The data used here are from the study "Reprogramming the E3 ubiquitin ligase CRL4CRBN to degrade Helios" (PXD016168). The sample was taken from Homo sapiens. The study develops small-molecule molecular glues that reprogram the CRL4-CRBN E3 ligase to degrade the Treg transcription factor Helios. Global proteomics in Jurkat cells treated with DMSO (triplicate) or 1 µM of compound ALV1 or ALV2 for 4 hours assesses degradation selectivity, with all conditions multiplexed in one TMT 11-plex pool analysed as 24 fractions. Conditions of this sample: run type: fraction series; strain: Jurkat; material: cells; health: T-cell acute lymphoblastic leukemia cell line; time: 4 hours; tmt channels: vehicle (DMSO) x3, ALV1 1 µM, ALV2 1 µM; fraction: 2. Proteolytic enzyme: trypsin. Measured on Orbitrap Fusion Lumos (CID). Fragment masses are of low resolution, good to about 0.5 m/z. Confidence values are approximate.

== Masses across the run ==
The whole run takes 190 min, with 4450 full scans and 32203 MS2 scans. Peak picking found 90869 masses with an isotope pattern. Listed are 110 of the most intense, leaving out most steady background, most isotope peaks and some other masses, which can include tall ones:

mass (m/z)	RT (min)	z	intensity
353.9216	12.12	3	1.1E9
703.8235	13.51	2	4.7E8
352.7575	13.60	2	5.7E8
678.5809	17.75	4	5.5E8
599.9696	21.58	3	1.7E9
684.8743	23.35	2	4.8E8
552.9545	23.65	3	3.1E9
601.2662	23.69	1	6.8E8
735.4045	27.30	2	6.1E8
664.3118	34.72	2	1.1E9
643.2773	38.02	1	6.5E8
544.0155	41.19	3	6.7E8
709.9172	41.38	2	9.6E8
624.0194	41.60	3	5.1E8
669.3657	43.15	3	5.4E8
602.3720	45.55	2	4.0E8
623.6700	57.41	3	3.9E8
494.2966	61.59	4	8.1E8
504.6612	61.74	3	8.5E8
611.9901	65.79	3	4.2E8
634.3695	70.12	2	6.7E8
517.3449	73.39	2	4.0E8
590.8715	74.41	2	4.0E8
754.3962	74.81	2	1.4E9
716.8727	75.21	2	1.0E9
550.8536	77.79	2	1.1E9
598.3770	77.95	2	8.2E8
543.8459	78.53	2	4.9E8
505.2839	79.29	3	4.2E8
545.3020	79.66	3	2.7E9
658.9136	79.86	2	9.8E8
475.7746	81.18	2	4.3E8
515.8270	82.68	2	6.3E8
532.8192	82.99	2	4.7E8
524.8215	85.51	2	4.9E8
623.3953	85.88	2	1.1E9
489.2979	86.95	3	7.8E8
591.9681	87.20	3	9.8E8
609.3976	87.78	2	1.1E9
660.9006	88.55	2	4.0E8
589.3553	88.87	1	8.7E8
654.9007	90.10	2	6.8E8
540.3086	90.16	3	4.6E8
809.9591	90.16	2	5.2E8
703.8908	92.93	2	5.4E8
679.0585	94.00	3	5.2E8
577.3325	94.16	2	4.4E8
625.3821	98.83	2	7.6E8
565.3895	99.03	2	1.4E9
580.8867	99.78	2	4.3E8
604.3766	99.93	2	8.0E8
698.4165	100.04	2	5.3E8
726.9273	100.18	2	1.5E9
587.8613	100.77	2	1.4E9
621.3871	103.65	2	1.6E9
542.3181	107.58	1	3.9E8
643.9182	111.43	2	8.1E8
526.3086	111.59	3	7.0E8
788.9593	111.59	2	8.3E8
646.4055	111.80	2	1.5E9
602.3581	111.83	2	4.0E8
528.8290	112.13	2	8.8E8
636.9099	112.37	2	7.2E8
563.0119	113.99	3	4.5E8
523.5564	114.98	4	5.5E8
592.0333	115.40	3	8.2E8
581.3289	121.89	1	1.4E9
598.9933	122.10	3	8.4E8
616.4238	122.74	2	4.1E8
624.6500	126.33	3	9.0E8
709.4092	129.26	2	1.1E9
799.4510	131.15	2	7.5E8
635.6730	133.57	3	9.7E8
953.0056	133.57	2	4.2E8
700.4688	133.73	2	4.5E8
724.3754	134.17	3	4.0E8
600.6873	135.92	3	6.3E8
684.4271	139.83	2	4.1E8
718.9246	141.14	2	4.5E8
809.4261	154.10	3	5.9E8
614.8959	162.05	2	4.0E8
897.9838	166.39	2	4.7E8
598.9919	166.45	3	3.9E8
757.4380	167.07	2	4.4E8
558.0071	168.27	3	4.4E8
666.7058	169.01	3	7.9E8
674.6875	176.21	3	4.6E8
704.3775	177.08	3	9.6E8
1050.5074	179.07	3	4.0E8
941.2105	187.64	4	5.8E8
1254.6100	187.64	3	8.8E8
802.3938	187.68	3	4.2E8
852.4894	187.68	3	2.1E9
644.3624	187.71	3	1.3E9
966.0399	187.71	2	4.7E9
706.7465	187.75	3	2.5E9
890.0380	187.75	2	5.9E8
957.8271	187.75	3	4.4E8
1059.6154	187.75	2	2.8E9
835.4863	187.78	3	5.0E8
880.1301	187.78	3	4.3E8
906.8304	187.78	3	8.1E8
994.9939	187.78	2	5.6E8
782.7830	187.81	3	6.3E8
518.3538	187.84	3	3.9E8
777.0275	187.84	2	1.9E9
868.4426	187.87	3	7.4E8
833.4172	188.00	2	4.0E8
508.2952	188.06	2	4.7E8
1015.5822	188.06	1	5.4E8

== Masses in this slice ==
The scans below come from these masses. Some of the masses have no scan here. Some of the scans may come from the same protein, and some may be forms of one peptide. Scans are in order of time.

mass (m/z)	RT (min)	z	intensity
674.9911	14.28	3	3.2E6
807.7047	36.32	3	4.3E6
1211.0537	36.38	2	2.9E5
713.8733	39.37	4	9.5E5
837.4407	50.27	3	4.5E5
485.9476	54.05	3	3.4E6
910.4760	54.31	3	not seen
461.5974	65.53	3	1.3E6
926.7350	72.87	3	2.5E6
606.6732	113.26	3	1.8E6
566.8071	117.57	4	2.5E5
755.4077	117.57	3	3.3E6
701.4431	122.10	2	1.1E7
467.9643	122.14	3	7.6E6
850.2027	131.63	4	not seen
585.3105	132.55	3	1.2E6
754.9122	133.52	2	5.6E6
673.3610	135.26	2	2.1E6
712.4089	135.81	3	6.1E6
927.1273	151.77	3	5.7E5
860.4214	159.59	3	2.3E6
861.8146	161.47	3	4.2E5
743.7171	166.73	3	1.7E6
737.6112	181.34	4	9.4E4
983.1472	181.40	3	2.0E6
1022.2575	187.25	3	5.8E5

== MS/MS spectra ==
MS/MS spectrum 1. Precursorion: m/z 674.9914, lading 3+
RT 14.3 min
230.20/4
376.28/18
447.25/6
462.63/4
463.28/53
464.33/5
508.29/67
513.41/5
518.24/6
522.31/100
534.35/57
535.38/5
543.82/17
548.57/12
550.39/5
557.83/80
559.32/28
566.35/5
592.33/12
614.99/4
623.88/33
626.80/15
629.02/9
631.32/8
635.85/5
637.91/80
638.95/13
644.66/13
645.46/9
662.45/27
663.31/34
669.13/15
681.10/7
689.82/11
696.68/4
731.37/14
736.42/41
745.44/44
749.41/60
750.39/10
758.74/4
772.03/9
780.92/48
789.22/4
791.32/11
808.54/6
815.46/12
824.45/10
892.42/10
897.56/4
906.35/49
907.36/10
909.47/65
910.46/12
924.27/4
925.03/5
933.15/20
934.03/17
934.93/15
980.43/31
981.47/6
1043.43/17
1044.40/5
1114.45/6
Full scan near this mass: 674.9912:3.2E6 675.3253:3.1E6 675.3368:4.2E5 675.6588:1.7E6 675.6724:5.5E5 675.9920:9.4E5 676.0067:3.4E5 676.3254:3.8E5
Ranking:
1. [TMT6plex]-C[Carbamidomethyl]QLC[Carbamidomethyl]DHAC[Carbamidomethyl]SQASK[TMT6plex] 99%
From: B-cell lymphoma/leukemia 11B (BCL11B, Q9C0K0)
Matched peaks:
- b6^2, 522.31
- b7^2, 557.83
- b8^2, 637.91
- y6, 909.47
- y5, 749.41
- y3, 534.35
- y2, 463.28
- b5, 906.35
- b11^2, 780.92
- b10^2, 745.44
- b10-H2O^2, 736.42
- y7, 980.43
- y8^2, 559.32
- y4, 662.45
- y1, 376.28
- b6, 1043.43
- p-H2O^3, 669.13
- y5-H2O, 731.37
- y6 13C, 910.46
- b12-H2O^2, 815.46
- b4, 791.32
- b12^2, 824.45
- y5 13C, 750.39
- b5 13C, 907.36
- y6-NH3, 892.42
- b11-H2O^2, 772.03
- b3, 631.32
- y7 13C, 981.47
- b2, 518.24
- b7, 1114.45
- y12-H2O^2, 808.54
- y3 13C, 535.38
- y8-H2O^2, 550.39
- y2 13C, 464.33
- b6 13C, 1044.40
- y10^2, 696.68

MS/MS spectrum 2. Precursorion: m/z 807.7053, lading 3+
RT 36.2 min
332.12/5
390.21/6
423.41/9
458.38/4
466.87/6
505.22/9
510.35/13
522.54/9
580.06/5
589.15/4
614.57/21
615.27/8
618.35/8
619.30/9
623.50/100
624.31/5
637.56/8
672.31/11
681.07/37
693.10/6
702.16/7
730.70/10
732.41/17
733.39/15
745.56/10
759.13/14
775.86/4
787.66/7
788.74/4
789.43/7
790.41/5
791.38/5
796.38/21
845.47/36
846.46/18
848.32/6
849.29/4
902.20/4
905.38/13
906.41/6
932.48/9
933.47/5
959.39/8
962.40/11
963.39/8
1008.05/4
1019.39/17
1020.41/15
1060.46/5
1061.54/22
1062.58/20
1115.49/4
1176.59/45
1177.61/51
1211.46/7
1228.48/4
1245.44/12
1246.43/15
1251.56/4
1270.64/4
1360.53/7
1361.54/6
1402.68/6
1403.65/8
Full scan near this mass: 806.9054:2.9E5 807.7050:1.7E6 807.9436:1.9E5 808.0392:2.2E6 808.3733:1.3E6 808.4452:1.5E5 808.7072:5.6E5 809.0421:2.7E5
Ranking:
1. [TMT6plex]-TSSLNLSEDPEGGGDNNDSQR 99%
From: Roquin-1 (RC3H1, Q5TC82)
Matched peaks:
- y12^2, 623.50
- b9, 1176.59
- y13^2, 681.07
- b6 or y16^2, 845.47
- b8, 1061.54
- y10, 1019.39
- b5, 732.41
- b13^2, 759.13
- y10^2, 510.35
- y8, 905.38
- y12, 1245.44
- y9, 962.40
- y14^2, 745.56
- b12^2, 730.70
- b7, 932.48
- b6^2, 423.41
- y5, 619.30
- y4 or b3, 505.22
- b10^2, 637.56
- y9 13C, 963.39
- b4, 618.35
- y13, 1360.53
- y13 13C, 1361.54
- y8 13C, 906.41
- y7, 848.32
- b11, 1402.68
- b7 13C, 933.47
- y7 13C, 849.29
- y12-NH3, 1228.48

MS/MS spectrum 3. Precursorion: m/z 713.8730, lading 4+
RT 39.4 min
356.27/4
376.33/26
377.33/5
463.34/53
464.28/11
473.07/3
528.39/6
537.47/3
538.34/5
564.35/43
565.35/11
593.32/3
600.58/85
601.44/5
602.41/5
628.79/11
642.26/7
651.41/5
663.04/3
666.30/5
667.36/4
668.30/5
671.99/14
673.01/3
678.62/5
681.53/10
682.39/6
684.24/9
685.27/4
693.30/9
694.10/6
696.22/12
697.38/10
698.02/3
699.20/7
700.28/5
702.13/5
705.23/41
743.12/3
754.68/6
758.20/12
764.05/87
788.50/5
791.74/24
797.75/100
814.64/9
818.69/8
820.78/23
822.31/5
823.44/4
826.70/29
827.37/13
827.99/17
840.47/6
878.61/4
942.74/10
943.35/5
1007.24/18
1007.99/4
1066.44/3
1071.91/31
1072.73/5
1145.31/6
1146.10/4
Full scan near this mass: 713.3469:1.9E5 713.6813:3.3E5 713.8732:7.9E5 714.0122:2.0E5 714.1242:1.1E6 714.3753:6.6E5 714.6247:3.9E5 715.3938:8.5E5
Ranking:
1. ADRETVAVK[TMT6plex]PTENNEEEFTSK[TMT6plex] 99%
From: Eukaryotic translation initiation factor 5B (EIF5B, O60841)
Matched peaks:
- b19^3, 797.75
- b12^2, 764.05
- b9^2, 600.58
- y2, 463.34
- y3, 564.35
- b17^2, 1071.91
- b20^3, 826.70
- y1, 376.33
- b16^2, 1007.24
- b16^3, 671.99
- y12^2, 827.37
- y2 13C, 464.28
- y3 13C, 565.35
- b15^3, 628.79
- b15^2, 942.74
- y4-H2O, 693.30
- b18^2, 1145.31
- y5, 840.47
- y1 13C, 377.33

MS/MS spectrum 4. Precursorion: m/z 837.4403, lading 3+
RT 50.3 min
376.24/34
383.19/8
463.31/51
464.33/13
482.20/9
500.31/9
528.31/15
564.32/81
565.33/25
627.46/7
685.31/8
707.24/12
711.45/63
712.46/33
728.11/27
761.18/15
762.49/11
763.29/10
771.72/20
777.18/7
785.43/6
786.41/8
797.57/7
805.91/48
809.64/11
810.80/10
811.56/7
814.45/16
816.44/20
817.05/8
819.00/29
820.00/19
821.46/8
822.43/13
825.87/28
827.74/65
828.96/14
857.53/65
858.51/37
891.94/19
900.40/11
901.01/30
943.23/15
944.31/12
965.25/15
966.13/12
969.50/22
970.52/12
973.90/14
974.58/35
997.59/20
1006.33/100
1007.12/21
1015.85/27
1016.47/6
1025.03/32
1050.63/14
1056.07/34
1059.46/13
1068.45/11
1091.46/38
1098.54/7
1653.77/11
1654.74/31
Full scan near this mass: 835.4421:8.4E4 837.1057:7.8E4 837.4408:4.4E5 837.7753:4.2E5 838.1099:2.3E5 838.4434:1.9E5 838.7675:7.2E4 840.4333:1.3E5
Compared with scan 3, this peptide measures about 342.16 Da lighter. Recurring here: scan 3's y1, y2, y3 and y12^2. Shifted by that mass, divided by the ion's charge: that scan's b15^2 to 771.72 (b12^2 here), b17^2 to 900.40 (b14^2 here), b18^2 to 973.90 (b15^2 here).
Ranking:
1. ETVAVK[TMT6plex]PTENNEEEFTSK[TMT6plex] 99%
From: Eukaryotic translation initiation factor 5B (EIF5B, O60841)
Matched peaks:
- y13^2, 1006.33
- y3, 564.32
- b6, 857.53
- y12^2, 827.74
- y4, 711.45
- y2, 463.31
- y15^2, 1091.46
- b6 13C, 858.51
- y1, 376.24
- y4 13C, 712.46
- y15^3 or y10^2, 728.11
- y3 13C, 565.33
- y6, 969.50
- b12^2, 771.72
- b8^2, 528.31
- b15^2, 973.90
- b17-NH3^2 or b17-H2O^2, 1059.46
- y5-H2O, 822.43
- y2 13C, 464.33
- y6 13C, 970.52
- b11^2, 707.24
- y12, 1653.77
- b14^2, 900.40
- b17^2, 1068.45
- b12-H2O^2, 762.49
- b5, 500.31
- b5-H2O, 482.20
- b4-H2O, 383.19
- y7, 1098.54

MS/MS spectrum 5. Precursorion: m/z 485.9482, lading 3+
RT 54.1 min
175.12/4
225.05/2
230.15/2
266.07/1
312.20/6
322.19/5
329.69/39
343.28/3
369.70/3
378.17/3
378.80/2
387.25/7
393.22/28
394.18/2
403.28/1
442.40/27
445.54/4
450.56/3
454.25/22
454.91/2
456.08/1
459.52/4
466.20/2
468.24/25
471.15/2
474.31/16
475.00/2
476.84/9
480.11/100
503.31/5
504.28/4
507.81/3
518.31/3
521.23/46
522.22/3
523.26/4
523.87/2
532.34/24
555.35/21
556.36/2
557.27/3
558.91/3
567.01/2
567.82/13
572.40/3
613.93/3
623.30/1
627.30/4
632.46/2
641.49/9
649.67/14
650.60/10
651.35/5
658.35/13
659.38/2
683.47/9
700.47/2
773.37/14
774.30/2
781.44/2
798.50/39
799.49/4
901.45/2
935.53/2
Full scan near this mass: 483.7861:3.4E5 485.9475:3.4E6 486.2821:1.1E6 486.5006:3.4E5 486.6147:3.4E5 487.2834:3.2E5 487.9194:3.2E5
Ranking:
1. [TMT6plex]-LVLQDHQAFR 99%
From: Helicase SRCAP (SRCAP, Q6ZRS2)
Matched peaks:
- p-H2O^3, 480.11
- y4, 521.23
- b5, 798.50
- y5^2, 329.69
- y3, 393.22
- b2 or y7-H2O^2, 442.40
- b6^2, 468.24
- b7^2, 532.34
- b3, 555.35
- y6, 773.37
- b8^2, 567.82
- y5, 658.35
- b9^2, 641.49
- b4, 683.47
- y6^2, 387.25
- y4-H2O, 503.31
- y2, 322.19
- b5 13C, 799.49
- b7-H2O^2, 523.26
- y1, 175.12
- y4 13C, 522.22
- b1, 343.28
- y8^2, 507.81
- y6-H2O^2, 378.17
- y9^2, 557.27
- b8-H2O^2, 558.91
- y7, 901.45
- y3 13C, 394.18
- b6, 935.53
- b3 13C, 556.36
- y6 13C, 774.30
- y5 13C, 659.38

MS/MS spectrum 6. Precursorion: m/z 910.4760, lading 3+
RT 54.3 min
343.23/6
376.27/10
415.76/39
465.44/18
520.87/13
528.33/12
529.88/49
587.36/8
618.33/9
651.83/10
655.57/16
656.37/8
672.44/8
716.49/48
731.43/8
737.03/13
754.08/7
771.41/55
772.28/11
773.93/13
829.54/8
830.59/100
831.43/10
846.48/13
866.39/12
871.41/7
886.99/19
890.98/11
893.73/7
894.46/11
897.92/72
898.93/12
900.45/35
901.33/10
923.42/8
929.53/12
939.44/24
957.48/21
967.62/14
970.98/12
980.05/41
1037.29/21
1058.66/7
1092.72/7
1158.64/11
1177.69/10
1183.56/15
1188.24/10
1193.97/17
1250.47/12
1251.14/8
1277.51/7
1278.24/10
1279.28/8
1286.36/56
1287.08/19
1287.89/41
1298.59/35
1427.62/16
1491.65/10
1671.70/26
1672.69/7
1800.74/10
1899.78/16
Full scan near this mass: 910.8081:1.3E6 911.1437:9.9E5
Ranking:
1. [TMT6plex]-LANQDEGPEDEEDEVPK[TMT6plex]K[TMT6plex] 99%
From: Coiled-coil and C2 domain-containing protein 1A (CC2D1A, Q6P1N0)
Matched peaks:
- y3, 830.59
- b5, 771.41
- y5^2, 529.88
- y8^2 or y2-NH3, 716.49
- y13^2, 980.05
- y3^2, 415.76
- b6, 900.45
- b10, 1298.59
- b13, 1671.70
- b7-H2O, 939.44
- b7, 957.48
- y11^2, 886.99
- y4^2, 465.44
- y17^2, 1193.97
- b11, 1427.62
- b15, 1899.78
- b9, 1183.56
- y9^2, 773.93
- y13-H2O^2, 970.98
- y4 or a7, 929.53
- b3, 528.33
- y16^2, 1158.64
- b5 13C, 772.28
- y7^2, 651.83
- y1, 376.27
- b14, 1800.74
- b6 13C, 901.33
- y3 13C, 831.43
- b17^2, 1177.69
- y6^2, 587.36
- y10-H2O^2, 829.54
- b4, 656.37
- y15-H2O^2, 1092.72
- b13 13C, 1672.69
- y5, 1058.66
- b1, 343.23

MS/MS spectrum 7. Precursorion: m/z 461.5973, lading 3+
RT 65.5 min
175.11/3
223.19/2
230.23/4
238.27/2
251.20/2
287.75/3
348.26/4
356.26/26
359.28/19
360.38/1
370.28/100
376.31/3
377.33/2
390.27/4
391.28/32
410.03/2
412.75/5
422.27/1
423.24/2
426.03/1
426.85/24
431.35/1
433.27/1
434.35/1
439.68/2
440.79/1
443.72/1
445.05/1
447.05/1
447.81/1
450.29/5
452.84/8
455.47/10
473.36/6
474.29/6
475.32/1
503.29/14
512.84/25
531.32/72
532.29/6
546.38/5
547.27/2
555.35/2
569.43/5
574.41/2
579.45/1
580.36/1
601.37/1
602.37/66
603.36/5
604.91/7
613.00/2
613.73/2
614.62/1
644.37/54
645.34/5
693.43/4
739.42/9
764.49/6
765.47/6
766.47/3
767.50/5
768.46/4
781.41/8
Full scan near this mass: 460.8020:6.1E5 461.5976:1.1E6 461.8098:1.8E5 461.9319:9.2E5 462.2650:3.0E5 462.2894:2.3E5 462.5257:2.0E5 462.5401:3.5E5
Ranking:
1. [TMT6plex]-C[Carbamidomethyl]LVHLGDIAR 99%
From: Nonsense-mediated mRNA decay factor SMG7 (SMG7, Q92540)
Matched peaks:
- b4^2, 370.28
- y5, 531.32
- b3, 602.37
- y6, 644.37
- y7^2, 391.28
- b7^2, 512.84
- b5^2, 426.85
- y3, 359.28
- b2, 503.29
- b6^2, 455.47
- b4, 739.42
- y7, 781.41
- b9^2, 604.91
- y4, 474.29
- y5 13C, 532.29
- b3 13C, 603.36
- b8^2, 569.43
- y6 13C, 645.34
- b1, 390.27
- y1, 175.11
- a3, 574.41
- y3 13C, 360.38

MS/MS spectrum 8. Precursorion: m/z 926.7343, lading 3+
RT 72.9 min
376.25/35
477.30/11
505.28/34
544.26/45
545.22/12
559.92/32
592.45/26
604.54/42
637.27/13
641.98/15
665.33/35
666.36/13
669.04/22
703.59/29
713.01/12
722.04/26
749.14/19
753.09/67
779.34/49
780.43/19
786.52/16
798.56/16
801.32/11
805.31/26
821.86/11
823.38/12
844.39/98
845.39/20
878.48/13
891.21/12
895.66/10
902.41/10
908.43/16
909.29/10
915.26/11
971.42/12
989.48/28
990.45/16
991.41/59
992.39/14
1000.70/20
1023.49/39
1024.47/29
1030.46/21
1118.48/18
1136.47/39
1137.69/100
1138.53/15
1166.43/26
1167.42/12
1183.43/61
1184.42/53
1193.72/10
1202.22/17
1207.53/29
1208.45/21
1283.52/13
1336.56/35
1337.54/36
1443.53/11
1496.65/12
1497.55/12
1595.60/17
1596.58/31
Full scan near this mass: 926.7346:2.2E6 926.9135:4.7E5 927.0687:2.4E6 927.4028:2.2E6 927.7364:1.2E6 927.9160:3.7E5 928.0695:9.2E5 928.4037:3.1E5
Ranking:
1. [TMT6plex]-ANEPC[Carbamidomethyl]TSFAEC[Carbamidomethyl]VC[Carbamidomethyl]DENC[Carbamidomethyl]EK[TMT6plex] 99%
From: Nuclear receptor coactivator 4 (NCOA4, Q13772)
Matched peaks:
- b17^2, 1137.69
- y7, 1183.43
- b15-H2O^2, 991.41
- y7 13C, 1184.42
- y4, 779.34
- b3, 544.26
- b9^2, 604.54
- y6, 1023.49
- b8, 1136.47
- b10 13C, 1337.54
- b10, 1336.56
- y3, 665.33
- y1, 376.25
- y2, 505.28
- y6 13C, 1024.47
- b9, 1207.53
- b7 or y14^2, 989.48
- y7^2, 592.45
- y7-NH3, 1166.43
- y9^2, 722.04
- b10^2, 669.04
- b9 13C, 1208.45
- b15^2, 1000.70
- b11^2, 749.14
- y4 13C, 780.43
- b12, 1595.60
- b18^2, 1202.22
- y10^2, 786.52
- b12^2, 798.56
- y5, 908.43
- y8^2, 641.98
- y3 13C, 666.36
- b13^2, 878.48
- b11 13C, 1497.55
- b3 13C, 545.22
- b11, 1496.65
- b7-H2O, 971.42
- y7-NH3 13C, 1167.42
- b5, 801.32
- y11^2, 821.86
- y5 13C, 909.29
- b6, 902.41
- y12^2, 895.66

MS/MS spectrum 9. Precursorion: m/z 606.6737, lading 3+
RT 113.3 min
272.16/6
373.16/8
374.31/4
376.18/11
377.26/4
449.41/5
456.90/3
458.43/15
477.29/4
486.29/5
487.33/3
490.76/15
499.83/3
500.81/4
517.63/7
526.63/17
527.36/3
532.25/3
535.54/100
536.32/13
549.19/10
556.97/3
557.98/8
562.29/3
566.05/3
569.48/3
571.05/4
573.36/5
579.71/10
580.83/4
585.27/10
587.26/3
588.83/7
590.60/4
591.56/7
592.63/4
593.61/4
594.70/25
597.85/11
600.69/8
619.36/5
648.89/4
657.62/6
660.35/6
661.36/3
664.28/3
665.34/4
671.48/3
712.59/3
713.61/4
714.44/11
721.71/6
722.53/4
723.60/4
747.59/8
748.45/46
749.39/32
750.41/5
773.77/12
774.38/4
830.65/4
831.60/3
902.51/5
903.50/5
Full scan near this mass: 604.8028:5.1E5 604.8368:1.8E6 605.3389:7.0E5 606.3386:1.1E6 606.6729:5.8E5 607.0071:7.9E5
Ranking:
1. [TMT6plex]-IYLEPGPASSSLTPR picked at isotope +1 99%
From: B-cell lymphoma/leukemia 11B (BCL11B, Q9C0K0)
Matched peaks:
- y11^2, 535.54
- b4, 748.45
- y9^2, 458.43
- b13^2, 773.77
- b9^2, 579.71
- y3, 373.16
- p-H2O^3, 600.69
- y6, 660.35
- y2, 272.16
- y4, 486.29
- b6, 902.51
- b3, 619.36
- y5, 573.36
- y6 13C, 661.36

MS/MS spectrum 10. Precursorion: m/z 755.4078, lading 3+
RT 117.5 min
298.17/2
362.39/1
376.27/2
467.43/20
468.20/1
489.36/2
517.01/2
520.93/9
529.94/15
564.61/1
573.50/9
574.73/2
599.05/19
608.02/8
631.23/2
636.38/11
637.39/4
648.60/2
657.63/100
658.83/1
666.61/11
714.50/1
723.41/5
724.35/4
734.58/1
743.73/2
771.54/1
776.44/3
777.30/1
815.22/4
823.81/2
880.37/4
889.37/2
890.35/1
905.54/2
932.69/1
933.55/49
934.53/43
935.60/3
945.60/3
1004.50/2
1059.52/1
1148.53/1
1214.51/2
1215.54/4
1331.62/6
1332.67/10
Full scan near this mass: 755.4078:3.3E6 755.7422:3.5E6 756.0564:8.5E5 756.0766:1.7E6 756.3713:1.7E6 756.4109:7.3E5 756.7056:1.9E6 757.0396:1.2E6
Ranking:
1. [TMT6plex]-APSEEDSLSSVPISPYK[TMT6plex] 99%
From: Small ribosomal subunit protein mS40 (MRPS18B, Q9Y676)
Matched peaks:
- b11-H2O^2, 657.63
- y6, 933.55
- y6^2, 467.43
- b8^2, 529.94
- y3, 636.38
- b11^2, 666.61
- b9^2, 573.50
- b8-H2O^2, 520.93
- b10-H2O^2, 608.02
- b11, 1331.62
- y4, 723.41
- y3 13C, 637.39
- b14^2, 815.22
- y7^2, 517.01
- b10-H2O, 1214.51
- y1, 376.27

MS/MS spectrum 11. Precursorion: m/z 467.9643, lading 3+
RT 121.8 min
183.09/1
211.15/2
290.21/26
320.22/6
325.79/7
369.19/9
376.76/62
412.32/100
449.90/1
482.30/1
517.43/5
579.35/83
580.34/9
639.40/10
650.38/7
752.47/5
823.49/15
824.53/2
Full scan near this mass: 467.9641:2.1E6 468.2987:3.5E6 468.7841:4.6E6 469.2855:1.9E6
Ranking:
1. [TMT6plex]-LPQALAPLPPR 99%
From: Vacuolar protein sorting-associated protein 37B (VPS37B, Q9H9H4)
Matched peaks:
- a2 or b6^2, 412.32
- y5, 579.35
- b5^2, 376.76
- y5^2, 290.21
- b6, 823.49
- b4, 639.40
- y5 13C, 580.34
- y3, 369.19
- y6, 650.38
- y6^2, 325.79
- b4^2, 320.22
- b8^2, 517.43
- b5, 752.47
- b6 13C, 824.53
- y4, 482.30

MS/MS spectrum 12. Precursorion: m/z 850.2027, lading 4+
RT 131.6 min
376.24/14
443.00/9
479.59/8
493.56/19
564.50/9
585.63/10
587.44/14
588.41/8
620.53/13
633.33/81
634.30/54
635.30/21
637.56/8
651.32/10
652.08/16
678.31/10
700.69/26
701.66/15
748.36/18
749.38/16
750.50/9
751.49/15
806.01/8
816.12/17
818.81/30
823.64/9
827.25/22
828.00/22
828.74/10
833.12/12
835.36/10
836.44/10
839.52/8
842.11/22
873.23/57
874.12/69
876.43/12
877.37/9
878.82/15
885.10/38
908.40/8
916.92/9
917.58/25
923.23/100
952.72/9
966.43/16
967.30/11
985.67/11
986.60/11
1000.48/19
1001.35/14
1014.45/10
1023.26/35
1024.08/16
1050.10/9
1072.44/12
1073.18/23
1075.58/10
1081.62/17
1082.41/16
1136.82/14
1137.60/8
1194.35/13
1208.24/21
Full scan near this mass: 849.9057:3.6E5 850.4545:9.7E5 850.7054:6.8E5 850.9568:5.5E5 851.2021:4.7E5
Ranking:
1. [TMT6plex]-K[TMT6plex]PLSTPSMVTEDWLVQNHQDPC[Carbamidomethyl]K[TMT6plex] 99%
From: Nuclear receptor coactivator 4 (NCOA4, Q13772)
Matched peaks:
- y3, 633.33
- b12^2, 873.23
- y12^2, 885.10
- b5^2, 493.56
- y4, 748.36
- y1, 376.24
- b1, 587.44
- b15^2, 1072.44
- y5, 876.43
- b5, 985.67
- b7^2, 585.63
- b4^2, 443.00

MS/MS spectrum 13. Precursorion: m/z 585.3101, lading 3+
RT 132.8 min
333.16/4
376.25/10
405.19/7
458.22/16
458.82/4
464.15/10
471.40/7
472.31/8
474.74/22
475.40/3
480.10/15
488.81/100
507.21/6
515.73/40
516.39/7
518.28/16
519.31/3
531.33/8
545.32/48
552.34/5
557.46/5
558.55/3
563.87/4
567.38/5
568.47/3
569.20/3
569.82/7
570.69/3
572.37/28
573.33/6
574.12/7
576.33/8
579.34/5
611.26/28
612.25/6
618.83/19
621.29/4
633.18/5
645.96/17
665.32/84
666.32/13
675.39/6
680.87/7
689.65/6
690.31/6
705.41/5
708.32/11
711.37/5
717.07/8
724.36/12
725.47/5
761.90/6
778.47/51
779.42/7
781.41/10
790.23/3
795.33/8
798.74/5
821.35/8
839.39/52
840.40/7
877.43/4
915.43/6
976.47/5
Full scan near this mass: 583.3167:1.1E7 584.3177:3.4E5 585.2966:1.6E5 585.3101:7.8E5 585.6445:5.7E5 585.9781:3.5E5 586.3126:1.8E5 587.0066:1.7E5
Ranking:
1. [TMT6plex]-DIYSMHIFLTER 99%
From: Poly(ADP-ribose) glycohydrolase (PARG, Q86W56)
Matched peaks:
- b6^2, 488.81
- y5, 665.32
- b5, 839.39
- y6, 778.47
- b7^2, 545.32
- b8^2, 618.83
- y4, 518.28
- b2 or y7^2, 458.22
- y5 13C, 666.32
- b4, 708.32
- b11-H2O^2, 781.41
- b5-H2O, 821.35
- y6 13C, 779.42
- b5 13C, 840.40
- y3, 405.19
- y7, 915.43
- b4-H2O, 690.31
- b9^2, 675.39
- y9^2, 567.38
- b6, 976.47
- y11^2, 705.41
- b3, 621.29
- y4 13C, 519.31

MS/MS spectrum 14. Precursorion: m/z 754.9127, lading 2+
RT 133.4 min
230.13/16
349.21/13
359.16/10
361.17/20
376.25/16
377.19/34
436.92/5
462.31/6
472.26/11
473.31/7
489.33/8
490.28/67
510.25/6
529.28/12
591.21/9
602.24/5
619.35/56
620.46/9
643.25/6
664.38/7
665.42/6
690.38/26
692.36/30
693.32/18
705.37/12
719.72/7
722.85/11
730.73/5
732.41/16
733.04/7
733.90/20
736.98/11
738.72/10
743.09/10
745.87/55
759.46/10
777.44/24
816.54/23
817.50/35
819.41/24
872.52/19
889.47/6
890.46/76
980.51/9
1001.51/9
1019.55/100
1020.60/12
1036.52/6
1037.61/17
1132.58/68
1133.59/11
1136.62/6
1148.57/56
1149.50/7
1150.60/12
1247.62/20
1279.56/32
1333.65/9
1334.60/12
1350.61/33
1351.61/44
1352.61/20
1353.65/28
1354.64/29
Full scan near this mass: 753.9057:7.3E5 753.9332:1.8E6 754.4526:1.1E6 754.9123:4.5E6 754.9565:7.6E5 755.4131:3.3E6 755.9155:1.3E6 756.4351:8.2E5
Ranking:
1. [TMT6plex]-FLEASLEEVSR 99%
From: Helicase SRCAP (SRCAP, Q6ZRS2)
Matched peaks:
- y9 or b7, 1019.55
- y8, 890.46
- y10, 1132.58
- y4 or b2, 490.28
- b8, 1148.57
- b3 or y5, 619.35
- p-H2O^2, 745.87
- b1, 377.19
- b4, 690.38
- b5, 777.44
- y7, 819.41
- b9, 1247.62
- y3, 361.17
- b6-H2O, 872.52
- y6, 732.41
- a1, 349.21
- b10, 1334.60
- b2-H2O or y4-H2O, 472.26
- y10 13C, 1133.59
- b5-H2O, 759.46
- b7-H2O or y9-H2O, 1001.51
- a3, 591.21
- b8 13C, 1149.50
- a2, 462.31
- y9^2, 510.25
- y5-NH3, 602.24

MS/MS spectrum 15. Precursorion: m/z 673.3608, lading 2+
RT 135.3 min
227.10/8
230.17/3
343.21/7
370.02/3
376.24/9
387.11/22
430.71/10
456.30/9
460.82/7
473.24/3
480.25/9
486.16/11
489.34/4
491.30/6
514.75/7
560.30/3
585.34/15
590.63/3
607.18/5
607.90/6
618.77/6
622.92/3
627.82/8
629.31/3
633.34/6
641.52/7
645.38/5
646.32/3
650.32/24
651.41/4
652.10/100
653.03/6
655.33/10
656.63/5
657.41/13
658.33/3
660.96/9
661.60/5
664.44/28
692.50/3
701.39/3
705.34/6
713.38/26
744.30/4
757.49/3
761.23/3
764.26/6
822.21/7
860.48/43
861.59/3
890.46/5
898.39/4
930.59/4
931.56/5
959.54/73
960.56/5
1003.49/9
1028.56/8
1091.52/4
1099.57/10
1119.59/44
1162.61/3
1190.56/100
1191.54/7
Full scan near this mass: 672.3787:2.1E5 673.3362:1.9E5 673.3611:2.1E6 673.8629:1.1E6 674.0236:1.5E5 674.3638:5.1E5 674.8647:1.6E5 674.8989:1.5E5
Ranking:
1. [TMT6plex]-LLEQFVC[Carbamidomethyl]AH 99%
From: Small ribosomal subunit protein mS40 (MRPS18B, Q9Y676)
Matched peaks:
- b8, 1190.56
- b6, 959.54
- b7, 1119.59
- b5, 860.48
- p-H2O^2, 664.44
- b4, 713.38
- y3, 387.11
- b3, 585.34
- y4, 486.16
- y8, 1003.49
- b2, 456.30
- y2, 227.10
- b8 13C, 1191.54
- b1, 343.21
- y5, 633.34
- y7, 890.46
- a6, 931.56
- b6 13C, 960.56
- y6-NH3, 744.30
- a8, 1162.61
- y6, 761.23
- b5 13C, 861.59

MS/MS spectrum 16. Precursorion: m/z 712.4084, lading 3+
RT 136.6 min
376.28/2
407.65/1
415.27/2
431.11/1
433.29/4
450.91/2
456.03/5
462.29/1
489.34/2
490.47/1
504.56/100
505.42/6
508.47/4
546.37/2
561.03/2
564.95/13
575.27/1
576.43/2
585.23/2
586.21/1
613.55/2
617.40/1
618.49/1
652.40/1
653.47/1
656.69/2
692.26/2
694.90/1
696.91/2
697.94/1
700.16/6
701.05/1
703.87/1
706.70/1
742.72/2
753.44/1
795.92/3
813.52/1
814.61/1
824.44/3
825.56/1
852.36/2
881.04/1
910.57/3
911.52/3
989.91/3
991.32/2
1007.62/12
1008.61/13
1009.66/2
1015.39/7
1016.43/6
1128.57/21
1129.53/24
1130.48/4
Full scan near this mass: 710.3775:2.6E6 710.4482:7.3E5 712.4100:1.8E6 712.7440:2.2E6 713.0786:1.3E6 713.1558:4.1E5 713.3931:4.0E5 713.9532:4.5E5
Ranking:
1. [TMT6plex]-GNAIDEADIPPPVAIGK[TMT6plex] 99%
From: Coiled-coil and C2 domain-containing protein 1A (CC2D1A, Q6P1N0)
Matched peaks:
- y8^2, 504.56
- b9, 1128.57
- b9^2, 564.95
- y8, 1007.62
- b8, 1015.39
- y7^2, 456.03
- b8^2, 508.47
- y2, 433.29
- y7, 910.57
- y1, 376.28
- y3, 546.37
- b4, 585.23
- b4 13C, 586.21

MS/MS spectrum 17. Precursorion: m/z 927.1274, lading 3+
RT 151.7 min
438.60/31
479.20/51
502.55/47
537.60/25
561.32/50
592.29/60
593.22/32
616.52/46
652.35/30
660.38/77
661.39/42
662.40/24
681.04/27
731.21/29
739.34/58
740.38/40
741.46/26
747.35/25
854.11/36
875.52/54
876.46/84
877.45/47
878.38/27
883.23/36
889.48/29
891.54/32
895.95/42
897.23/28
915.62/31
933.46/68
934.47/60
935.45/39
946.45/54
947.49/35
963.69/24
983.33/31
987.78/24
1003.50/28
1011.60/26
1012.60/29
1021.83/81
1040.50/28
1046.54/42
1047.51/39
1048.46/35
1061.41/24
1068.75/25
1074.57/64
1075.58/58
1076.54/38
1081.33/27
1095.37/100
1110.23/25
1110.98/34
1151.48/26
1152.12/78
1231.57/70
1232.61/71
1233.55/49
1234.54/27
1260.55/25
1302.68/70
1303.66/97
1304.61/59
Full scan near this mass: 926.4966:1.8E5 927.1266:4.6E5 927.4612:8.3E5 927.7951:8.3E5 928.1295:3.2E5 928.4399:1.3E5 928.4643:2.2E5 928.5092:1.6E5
Ranking:
1. [TMT6plex]-TMVVSGAAGAC[Carbamidomethyl]GSVAGQIGHFLGC[Carbamidomethyl]SR 99%
From: Prostaglandin reductase 2 (PTGR2, Q8N8N7)
Matched peaks:
- y7, 876.46
- b4, 660.38
- y11, 1231.57
- y12, 1302.68
- y8, 933.46
- b10, 1074.57
- y5, 592.29
- y6, 739.34
- b7, 875.52
- b8, 946.45
- y4, 479.20
- b3, 561.32
- y7 13C, 877.45
- b4 13C, 661.39
- y9, 1046.54
- b8 13C, 947.49
- b9, 1003.50
- b13-H2O^2, 681.04
- b5, 747.35
- y23^2, 1110.23

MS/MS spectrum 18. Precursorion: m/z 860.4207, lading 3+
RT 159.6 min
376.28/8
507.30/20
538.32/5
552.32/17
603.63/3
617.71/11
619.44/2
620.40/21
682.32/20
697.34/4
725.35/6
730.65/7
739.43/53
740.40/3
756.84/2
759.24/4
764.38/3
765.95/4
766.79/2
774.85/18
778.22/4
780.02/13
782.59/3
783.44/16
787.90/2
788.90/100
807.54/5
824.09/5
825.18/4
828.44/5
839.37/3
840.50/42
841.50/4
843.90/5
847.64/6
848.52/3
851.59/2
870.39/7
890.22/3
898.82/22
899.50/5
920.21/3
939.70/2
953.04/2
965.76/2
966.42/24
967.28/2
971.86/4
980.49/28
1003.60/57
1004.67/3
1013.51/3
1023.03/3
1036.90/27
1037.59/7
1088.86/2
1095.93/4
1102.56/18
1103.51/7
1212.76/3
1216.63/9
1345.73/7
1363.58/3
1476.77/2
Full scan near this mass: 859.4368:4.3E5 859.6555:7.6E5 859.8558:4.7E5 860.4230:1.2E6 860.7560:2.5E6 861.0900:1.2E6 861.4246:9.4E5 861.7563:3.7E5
Ranking:
1. [TMT6plex]-GWQYSDHMENVYGYLMK[TMT6plex] 99%
From: Oxysterol-binding protein-related protein 11 (OSBPL11, Q9BXB4)
Matched peaks:
- b11^2, 788.90
- y6, 1003.60
- y5, 840.50
- b14^2, 980.49
- b15^2, 1036.90
- b6, 966.42
- b13^2, 898.82
- y3, 620.40
- y2, 507.30
- b9^2, 682.32
- y7 or b16^2, 1102.56
- y4, 783.44
- b11-H2O^2, 780.02
- b8^2, 617.71
- y8, 1216.63
- y1, 376.28
- b12^2, 870.39
- y9, 1345.73
- y11^2, 807.54
- y5 13C, 841.50
- y6 13C, 1004.67
- b4, 764.38
- b9, 1363.58
- y10, 1476.77
- b6 13C, 967.28

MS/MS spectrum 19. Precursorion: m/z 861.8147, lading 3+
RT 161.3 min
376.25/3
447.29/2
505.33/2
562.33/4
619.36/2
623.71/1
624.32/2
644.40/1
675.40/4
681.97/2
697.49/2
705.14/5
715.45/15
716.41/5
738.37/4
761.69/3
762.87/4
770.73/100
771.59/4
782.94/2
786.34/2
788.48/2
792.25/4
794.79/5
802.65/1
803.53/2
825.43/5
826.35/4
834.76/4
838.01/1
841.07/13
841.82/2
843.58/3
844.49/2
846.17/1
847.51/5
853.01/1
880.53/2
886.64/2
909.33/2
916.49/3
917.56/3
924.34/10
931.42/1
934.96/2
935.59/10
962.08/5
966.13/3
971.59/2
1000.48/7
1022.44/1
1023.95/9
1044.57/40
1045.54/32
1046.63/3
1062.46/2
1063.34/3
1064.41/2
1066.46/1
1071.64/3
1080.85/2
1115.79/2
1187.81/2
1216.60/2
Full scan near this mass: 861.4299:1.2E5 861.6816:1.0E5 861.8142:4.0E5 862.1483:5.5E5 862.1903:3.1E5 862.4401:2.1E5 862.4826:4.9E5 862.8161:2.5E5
Ranking:
1. [TMT6plex]-LFEPSLQPPVM[Oxidation]QQQPLEK[TMT6plex] 99%
From: Nonsense-mediated mRNA decay factor SMG7 (SMG7, Q92540)
Matched peaks:
- y11^2, 770.73
- b7, 1044.57
- b7 13C, 1045.54
- y4, 715.45
- y1, 376.25
- y5, 843.58
- b6, 916.49
- y4-H2O, 697.49

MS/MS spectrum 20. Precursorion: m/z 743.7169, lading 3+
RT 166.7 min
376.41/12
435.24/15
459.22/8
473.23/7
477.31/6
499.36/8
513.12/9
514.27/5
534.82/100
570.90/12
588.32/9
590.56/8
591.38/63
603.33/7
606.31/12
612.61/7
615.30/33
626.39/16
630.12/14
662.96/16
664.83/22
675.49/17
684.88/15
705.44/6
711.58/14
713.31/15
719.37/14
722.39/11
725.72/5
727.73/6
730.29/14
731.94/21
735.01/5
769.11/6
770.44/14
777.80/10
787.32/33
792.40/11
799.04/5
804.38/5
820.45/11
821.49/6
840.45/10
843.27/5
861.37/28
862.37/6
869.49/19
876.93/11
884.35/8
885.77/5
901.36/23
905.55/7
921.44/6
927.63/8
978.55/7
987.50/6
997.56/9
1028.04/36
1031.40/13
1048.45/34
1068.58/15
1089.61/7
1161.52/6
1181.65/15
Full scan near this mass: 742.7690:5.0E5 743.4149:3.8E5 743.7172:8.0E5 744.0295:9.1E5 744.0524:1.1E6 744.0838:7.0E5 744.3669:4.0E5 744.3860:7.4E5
Ranking:
1. [TMT6plex]-DQPSLVQAIFNGDPDEVR 99%
From: Serine/threonine-protein phosphatase 6 regulatory ankyrin repeat subunit A (ANKRD28, O15084)
Matched peaks:
- b8^2, 534.82
- b9^2, 591.38
- b17^2, 1028.04
- y9, 1048.45
- y5, 615.30
- y7, 787.32
- y8, 901.36
- b10^2, 664.83
- b6, 869.49
- b8, 1068.58
- b9, 1181.65
- y6-NH3, 713.31
- b5, 770.44
- y6, 730.29
- y9-NH3, 1031.40
- b7, 997.56
- y8-NH3, 884.35
- b16^2, 978.55
- b2, 473.23
- y10, 1161.52
- b13-H2O^2, 799.04

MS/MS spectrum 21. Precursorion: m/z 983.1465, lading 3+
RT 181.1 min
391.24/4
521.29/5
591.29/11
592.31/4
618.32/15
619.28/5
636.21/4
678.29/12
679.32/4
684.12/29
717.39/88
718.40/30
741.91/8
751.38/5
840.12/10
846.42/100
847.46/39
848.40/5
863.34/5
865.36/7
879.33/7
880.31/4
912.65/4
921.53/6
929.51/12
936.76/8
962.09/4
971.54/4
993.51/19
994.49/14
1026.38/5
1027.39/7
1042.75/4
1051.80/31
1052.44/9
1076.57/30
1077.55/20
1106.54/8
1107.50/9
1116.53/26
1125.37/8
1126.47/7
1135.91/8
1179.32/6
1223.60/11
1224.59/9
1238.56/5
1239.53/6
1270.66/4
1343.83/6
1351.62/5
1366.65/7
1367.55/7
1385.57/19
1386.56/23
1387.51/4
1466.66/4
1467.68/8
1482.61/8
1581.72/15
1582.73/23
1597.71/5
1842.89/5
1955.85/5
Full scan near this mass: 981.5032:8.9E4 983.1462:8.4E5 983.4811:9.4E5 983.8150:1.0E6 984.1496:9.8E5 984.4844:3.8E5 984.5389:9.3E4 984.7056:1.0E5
Ranking:
1. [TMT6plex]-DTTAVPYVFQDDPYLM[Oxidation]PASSLESR 99%
From: Small ribosomal subunit protein mS39 (PTCD3, Q96EY7)
Matched peaks:
- y8, 846.42
- b5, 717.39
- y8 13C, 847.46
- b16^2, 1051.80
- b8, 1076.57
- b5 13C, 718.40
- y12^2, 684.12
- b8 13C, 1077.55
- y9, 993.51
- b12, 1581.72
- b4, 618.32
- y9 13C, 994.49
- y6, 678.29
- b9, 1223.60
- y5, 591.29
- b13^2, 840.12
- y19-NH3^2 or y19-H2O^2, 1107.50
- b9 13C, 1224.59
- b18^2, 1135.91
- y10, 1106.54
- y12 13C, 1367.55
- y12, 1366.65
- b19^2, 1179.32
- b22^2, 1343.83
- b14^2, 921.53
- b10, 1351.62
- b4 13C, 619.28
- y15^2, 863.34
- y5 13C, 592.31
- y6 13C, 679.32
- b14-H2O^2, 912.65
- b11, 1466.66
- y3, 391.24

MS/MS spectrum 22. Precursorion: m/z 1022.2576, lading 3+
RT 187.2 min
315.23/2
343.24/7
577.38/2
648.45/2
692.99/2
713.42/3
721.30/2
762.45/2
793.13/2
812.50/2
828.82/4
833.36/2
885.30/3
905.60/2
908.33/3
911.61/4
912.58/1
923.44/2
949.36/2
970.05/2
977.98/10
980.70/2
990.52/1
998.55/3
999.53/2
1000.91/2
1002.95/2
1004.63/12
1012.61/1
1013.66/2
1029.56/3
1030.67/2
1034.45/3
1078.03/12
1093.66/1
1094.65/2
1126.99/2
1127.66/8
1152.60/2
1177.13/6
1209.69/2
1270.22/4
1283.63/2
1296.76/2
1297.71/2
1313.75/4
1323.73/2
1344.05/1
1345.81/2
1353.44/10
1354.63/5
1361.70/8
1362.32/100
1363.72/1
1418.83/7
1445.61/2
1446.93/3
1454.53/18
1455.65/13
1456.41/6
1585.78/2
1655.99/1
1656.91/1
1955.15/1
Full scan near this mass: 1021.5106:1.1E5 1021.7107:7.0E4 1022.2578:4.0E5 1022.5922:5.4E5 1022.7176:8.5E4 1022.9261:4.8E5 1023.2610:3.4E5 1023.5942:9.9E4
Ranking:
1. [TMT6plex]-LPSGEVVSIGQLASLAQRPVANAGGSK[TMT6plex] 99%
From: Helicase SRCAP (SRCAP, Q6ZRS2)
Matched peaks:
- y20^2, 1078.03
- y26-NH3^2, 1353.44
- y18^2, 977.98
- y26^2, 1361.70
- b1, 343.24
- y22^2, 1177.13
- y11, 1313.75
- b7, 911.61
- b5, 713.42
- y16^2, 885.30
- y9, 1029.56
- y26^3, 908.33
- b8, 998.55
- y12^2, 692.99
- b6, 812.50
- y14^2, 793.13
- y4, 577.38
- y9 13C, 1030.67
- y17^2, 949.36
- y5, 648.45
- b8 13C, 999.53
- y6, 762.45
- y15, 1655.99
- b7 13C, 912.58
- y15 13C, 1656.91

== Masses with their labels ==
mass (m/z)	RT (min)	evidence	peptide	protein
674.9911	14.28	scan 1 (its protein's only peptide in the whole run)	[TMT6plex]-C[Carbamidomethyl]QLC[Carbamidomethyl]DHAC[Carbamidomethyl]SQASK[TMT6plex]	BCL11B (rests on one peptide)
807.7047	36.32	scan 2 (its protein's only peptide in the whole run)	[TMT6plex]-TSSLNLSEDPEGGGDNNDSQR	RC3H1 (rests on one peptide)
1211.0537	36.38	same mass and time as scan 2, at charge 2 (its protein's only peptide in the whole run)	[TMT6plex]-TSSLNLSEDPEGGGDNNDSQR	RC3H1 (rests on one peptide)
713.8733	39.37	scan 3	ADRETVAVK[TMT6plex]PTENNEEEFTSK[TMT6plex]	EIF5B
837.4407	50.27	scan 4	ETVAVK[TMT6plex]PTENNEEEFTSK[TMT6plex]	EIF5B
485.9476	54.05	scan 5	[TMT6plex]-LVLQDHQAFR	SRCAP
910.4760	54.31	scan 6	[TMT6plex]-LANQDEGPEDEEDEVPK[TMT6plex]K[TMT6plex]	CC2D1A
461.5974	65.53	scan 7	[TMT6plex]-C[Carbamidomethyl]LVHLGDIAR	SMG7
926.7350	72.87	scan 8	[TMT6plex]-ANEPC[Carbamidomethyl]TSFAEC[Carbamidomethyl]VC[Carbamidomethyl]DENC[Carbamidomethyl]EK[TMT6plex]	NCOA4
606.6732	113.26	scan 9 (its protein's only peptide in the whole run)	[TMT6plex]-IYLEPGPASSSLTPR picked at isotope +1	BCL11B (rests on one peptide)
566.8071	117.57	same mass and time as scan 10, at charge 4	[TMT6plex]-APSEEDSLSSVPISPYK[TMT6plex]	MRPS18B
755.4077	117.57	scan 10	[TMT6plex]-APSEEDSLSSVPISPYK[TMT6plex]	MRPS18B
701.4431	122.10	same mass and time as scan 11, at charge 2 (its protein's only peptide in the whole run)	[TMT6plex]-LPQALAPLPPR	VPS37B (rests on one peptide)
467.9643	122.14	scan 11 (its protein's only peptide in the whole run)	[TMT6plex]-LPQALAPLPPR	VPS37B (rests on one peptide)
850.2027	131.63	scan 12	[TMT6plex]-K[TMT6plex]PLSTPSMVTEDWLVQNHQDPC[Carbamidomethyl]K[TMT6plex]	NCOA4
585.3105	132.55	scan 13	[TMT6plex]-DIYSMHIFLTER	PARG
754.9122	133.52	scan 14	[TMT6plex]-FLEASLEEVSR	SRCAP
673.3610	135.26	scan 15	[TMT6plex]-LLEQFVC[Carbamidomethyl]AH	MRPS18B
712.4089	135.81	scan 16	[TMT6plex]-GNAIDEADIPPPVAIGK[TMT6plex]	CC2D1A
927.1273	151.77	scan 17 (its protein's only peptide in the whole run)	[TMT6plex]-TMVVSGAAGAC[Carbamidomethyl]GSVAGQIGHFLGC[Carbamidomethyl]SR	PTGR2 (rests on one peptide)
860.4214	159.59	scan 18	[TMT6plex]-GWQYSDHMENVYGYLMK[TMT6plex]	OSBPL11
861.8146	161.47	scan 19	[TMT6plex]-LFEPSLQPPVM[Oxidation]QQQPLEK[TMT6plex]	SMG7
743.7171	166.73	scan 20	[TMT6plex]-DQPSLVQAIFNGDPDEVR	ANKRD28
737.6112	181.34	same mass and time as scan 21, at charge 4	[TMT6plex]-DTTAVPYVFQDDPYLM[Oxidation]PASSLESR	PTCD3
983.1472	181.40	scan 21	[TMT6plex]-DTTAVPYVFQDDPYLM[Oxidation]PASSLESR	PTCD3
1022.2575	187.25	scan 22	[TMT6plex]-LPSGEVVSIGQLASLAQRPVANAGGSK[TMT6plex]	SRCAP

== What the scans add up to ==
- Scans 1 and 9: 2 peptides of B-cell lymphoma/leukemia 11B (BCL11B, Q9C0K0). These scans cover residues 248-262 and 457-469 of its 894 residues.
- Scans 3 and 4: 2 peptides of Eukaryotic translation initiation factor 5B (EIF5B, O60841). These scans cover residues 74-94 of its 1220 residues.
- Scans 5, 14 and 22: 3 peptides of Helicase SRCAP (SRCAP, Q6ZRS2). These scans cover residues 727-736, 1179-1205 and 2319-2329 of its 3230 residues.
- Scans 6 and 16: 2 peptides of Coiled-coil and C2 domain-containing protein 1A (CC2D1A, Q6P1N0). These scans cover residues 183-199 and 435-452 of its 951 residues.
- Scans 7 and 19: 2 peptides of Nonsense-mediated mRNA decay factor SMG7 (SMG7, Q92540). These scans cover residues 154-163 and 830-847 of its 1137 residues.
- Scans 8 and 12: 2 peptides of Nuclear receptor coactivator 4 (NCOA4, Q13772). These scans cover residues 377-399 and 406-424 of its 614 residues.
- Scans 10 and 15: 2 peptides of Small ribosomal subunit protein mS40 (MRPS18B, Q9Y676). These scans cover residues 36-52 and 122-130 of its 258 residues.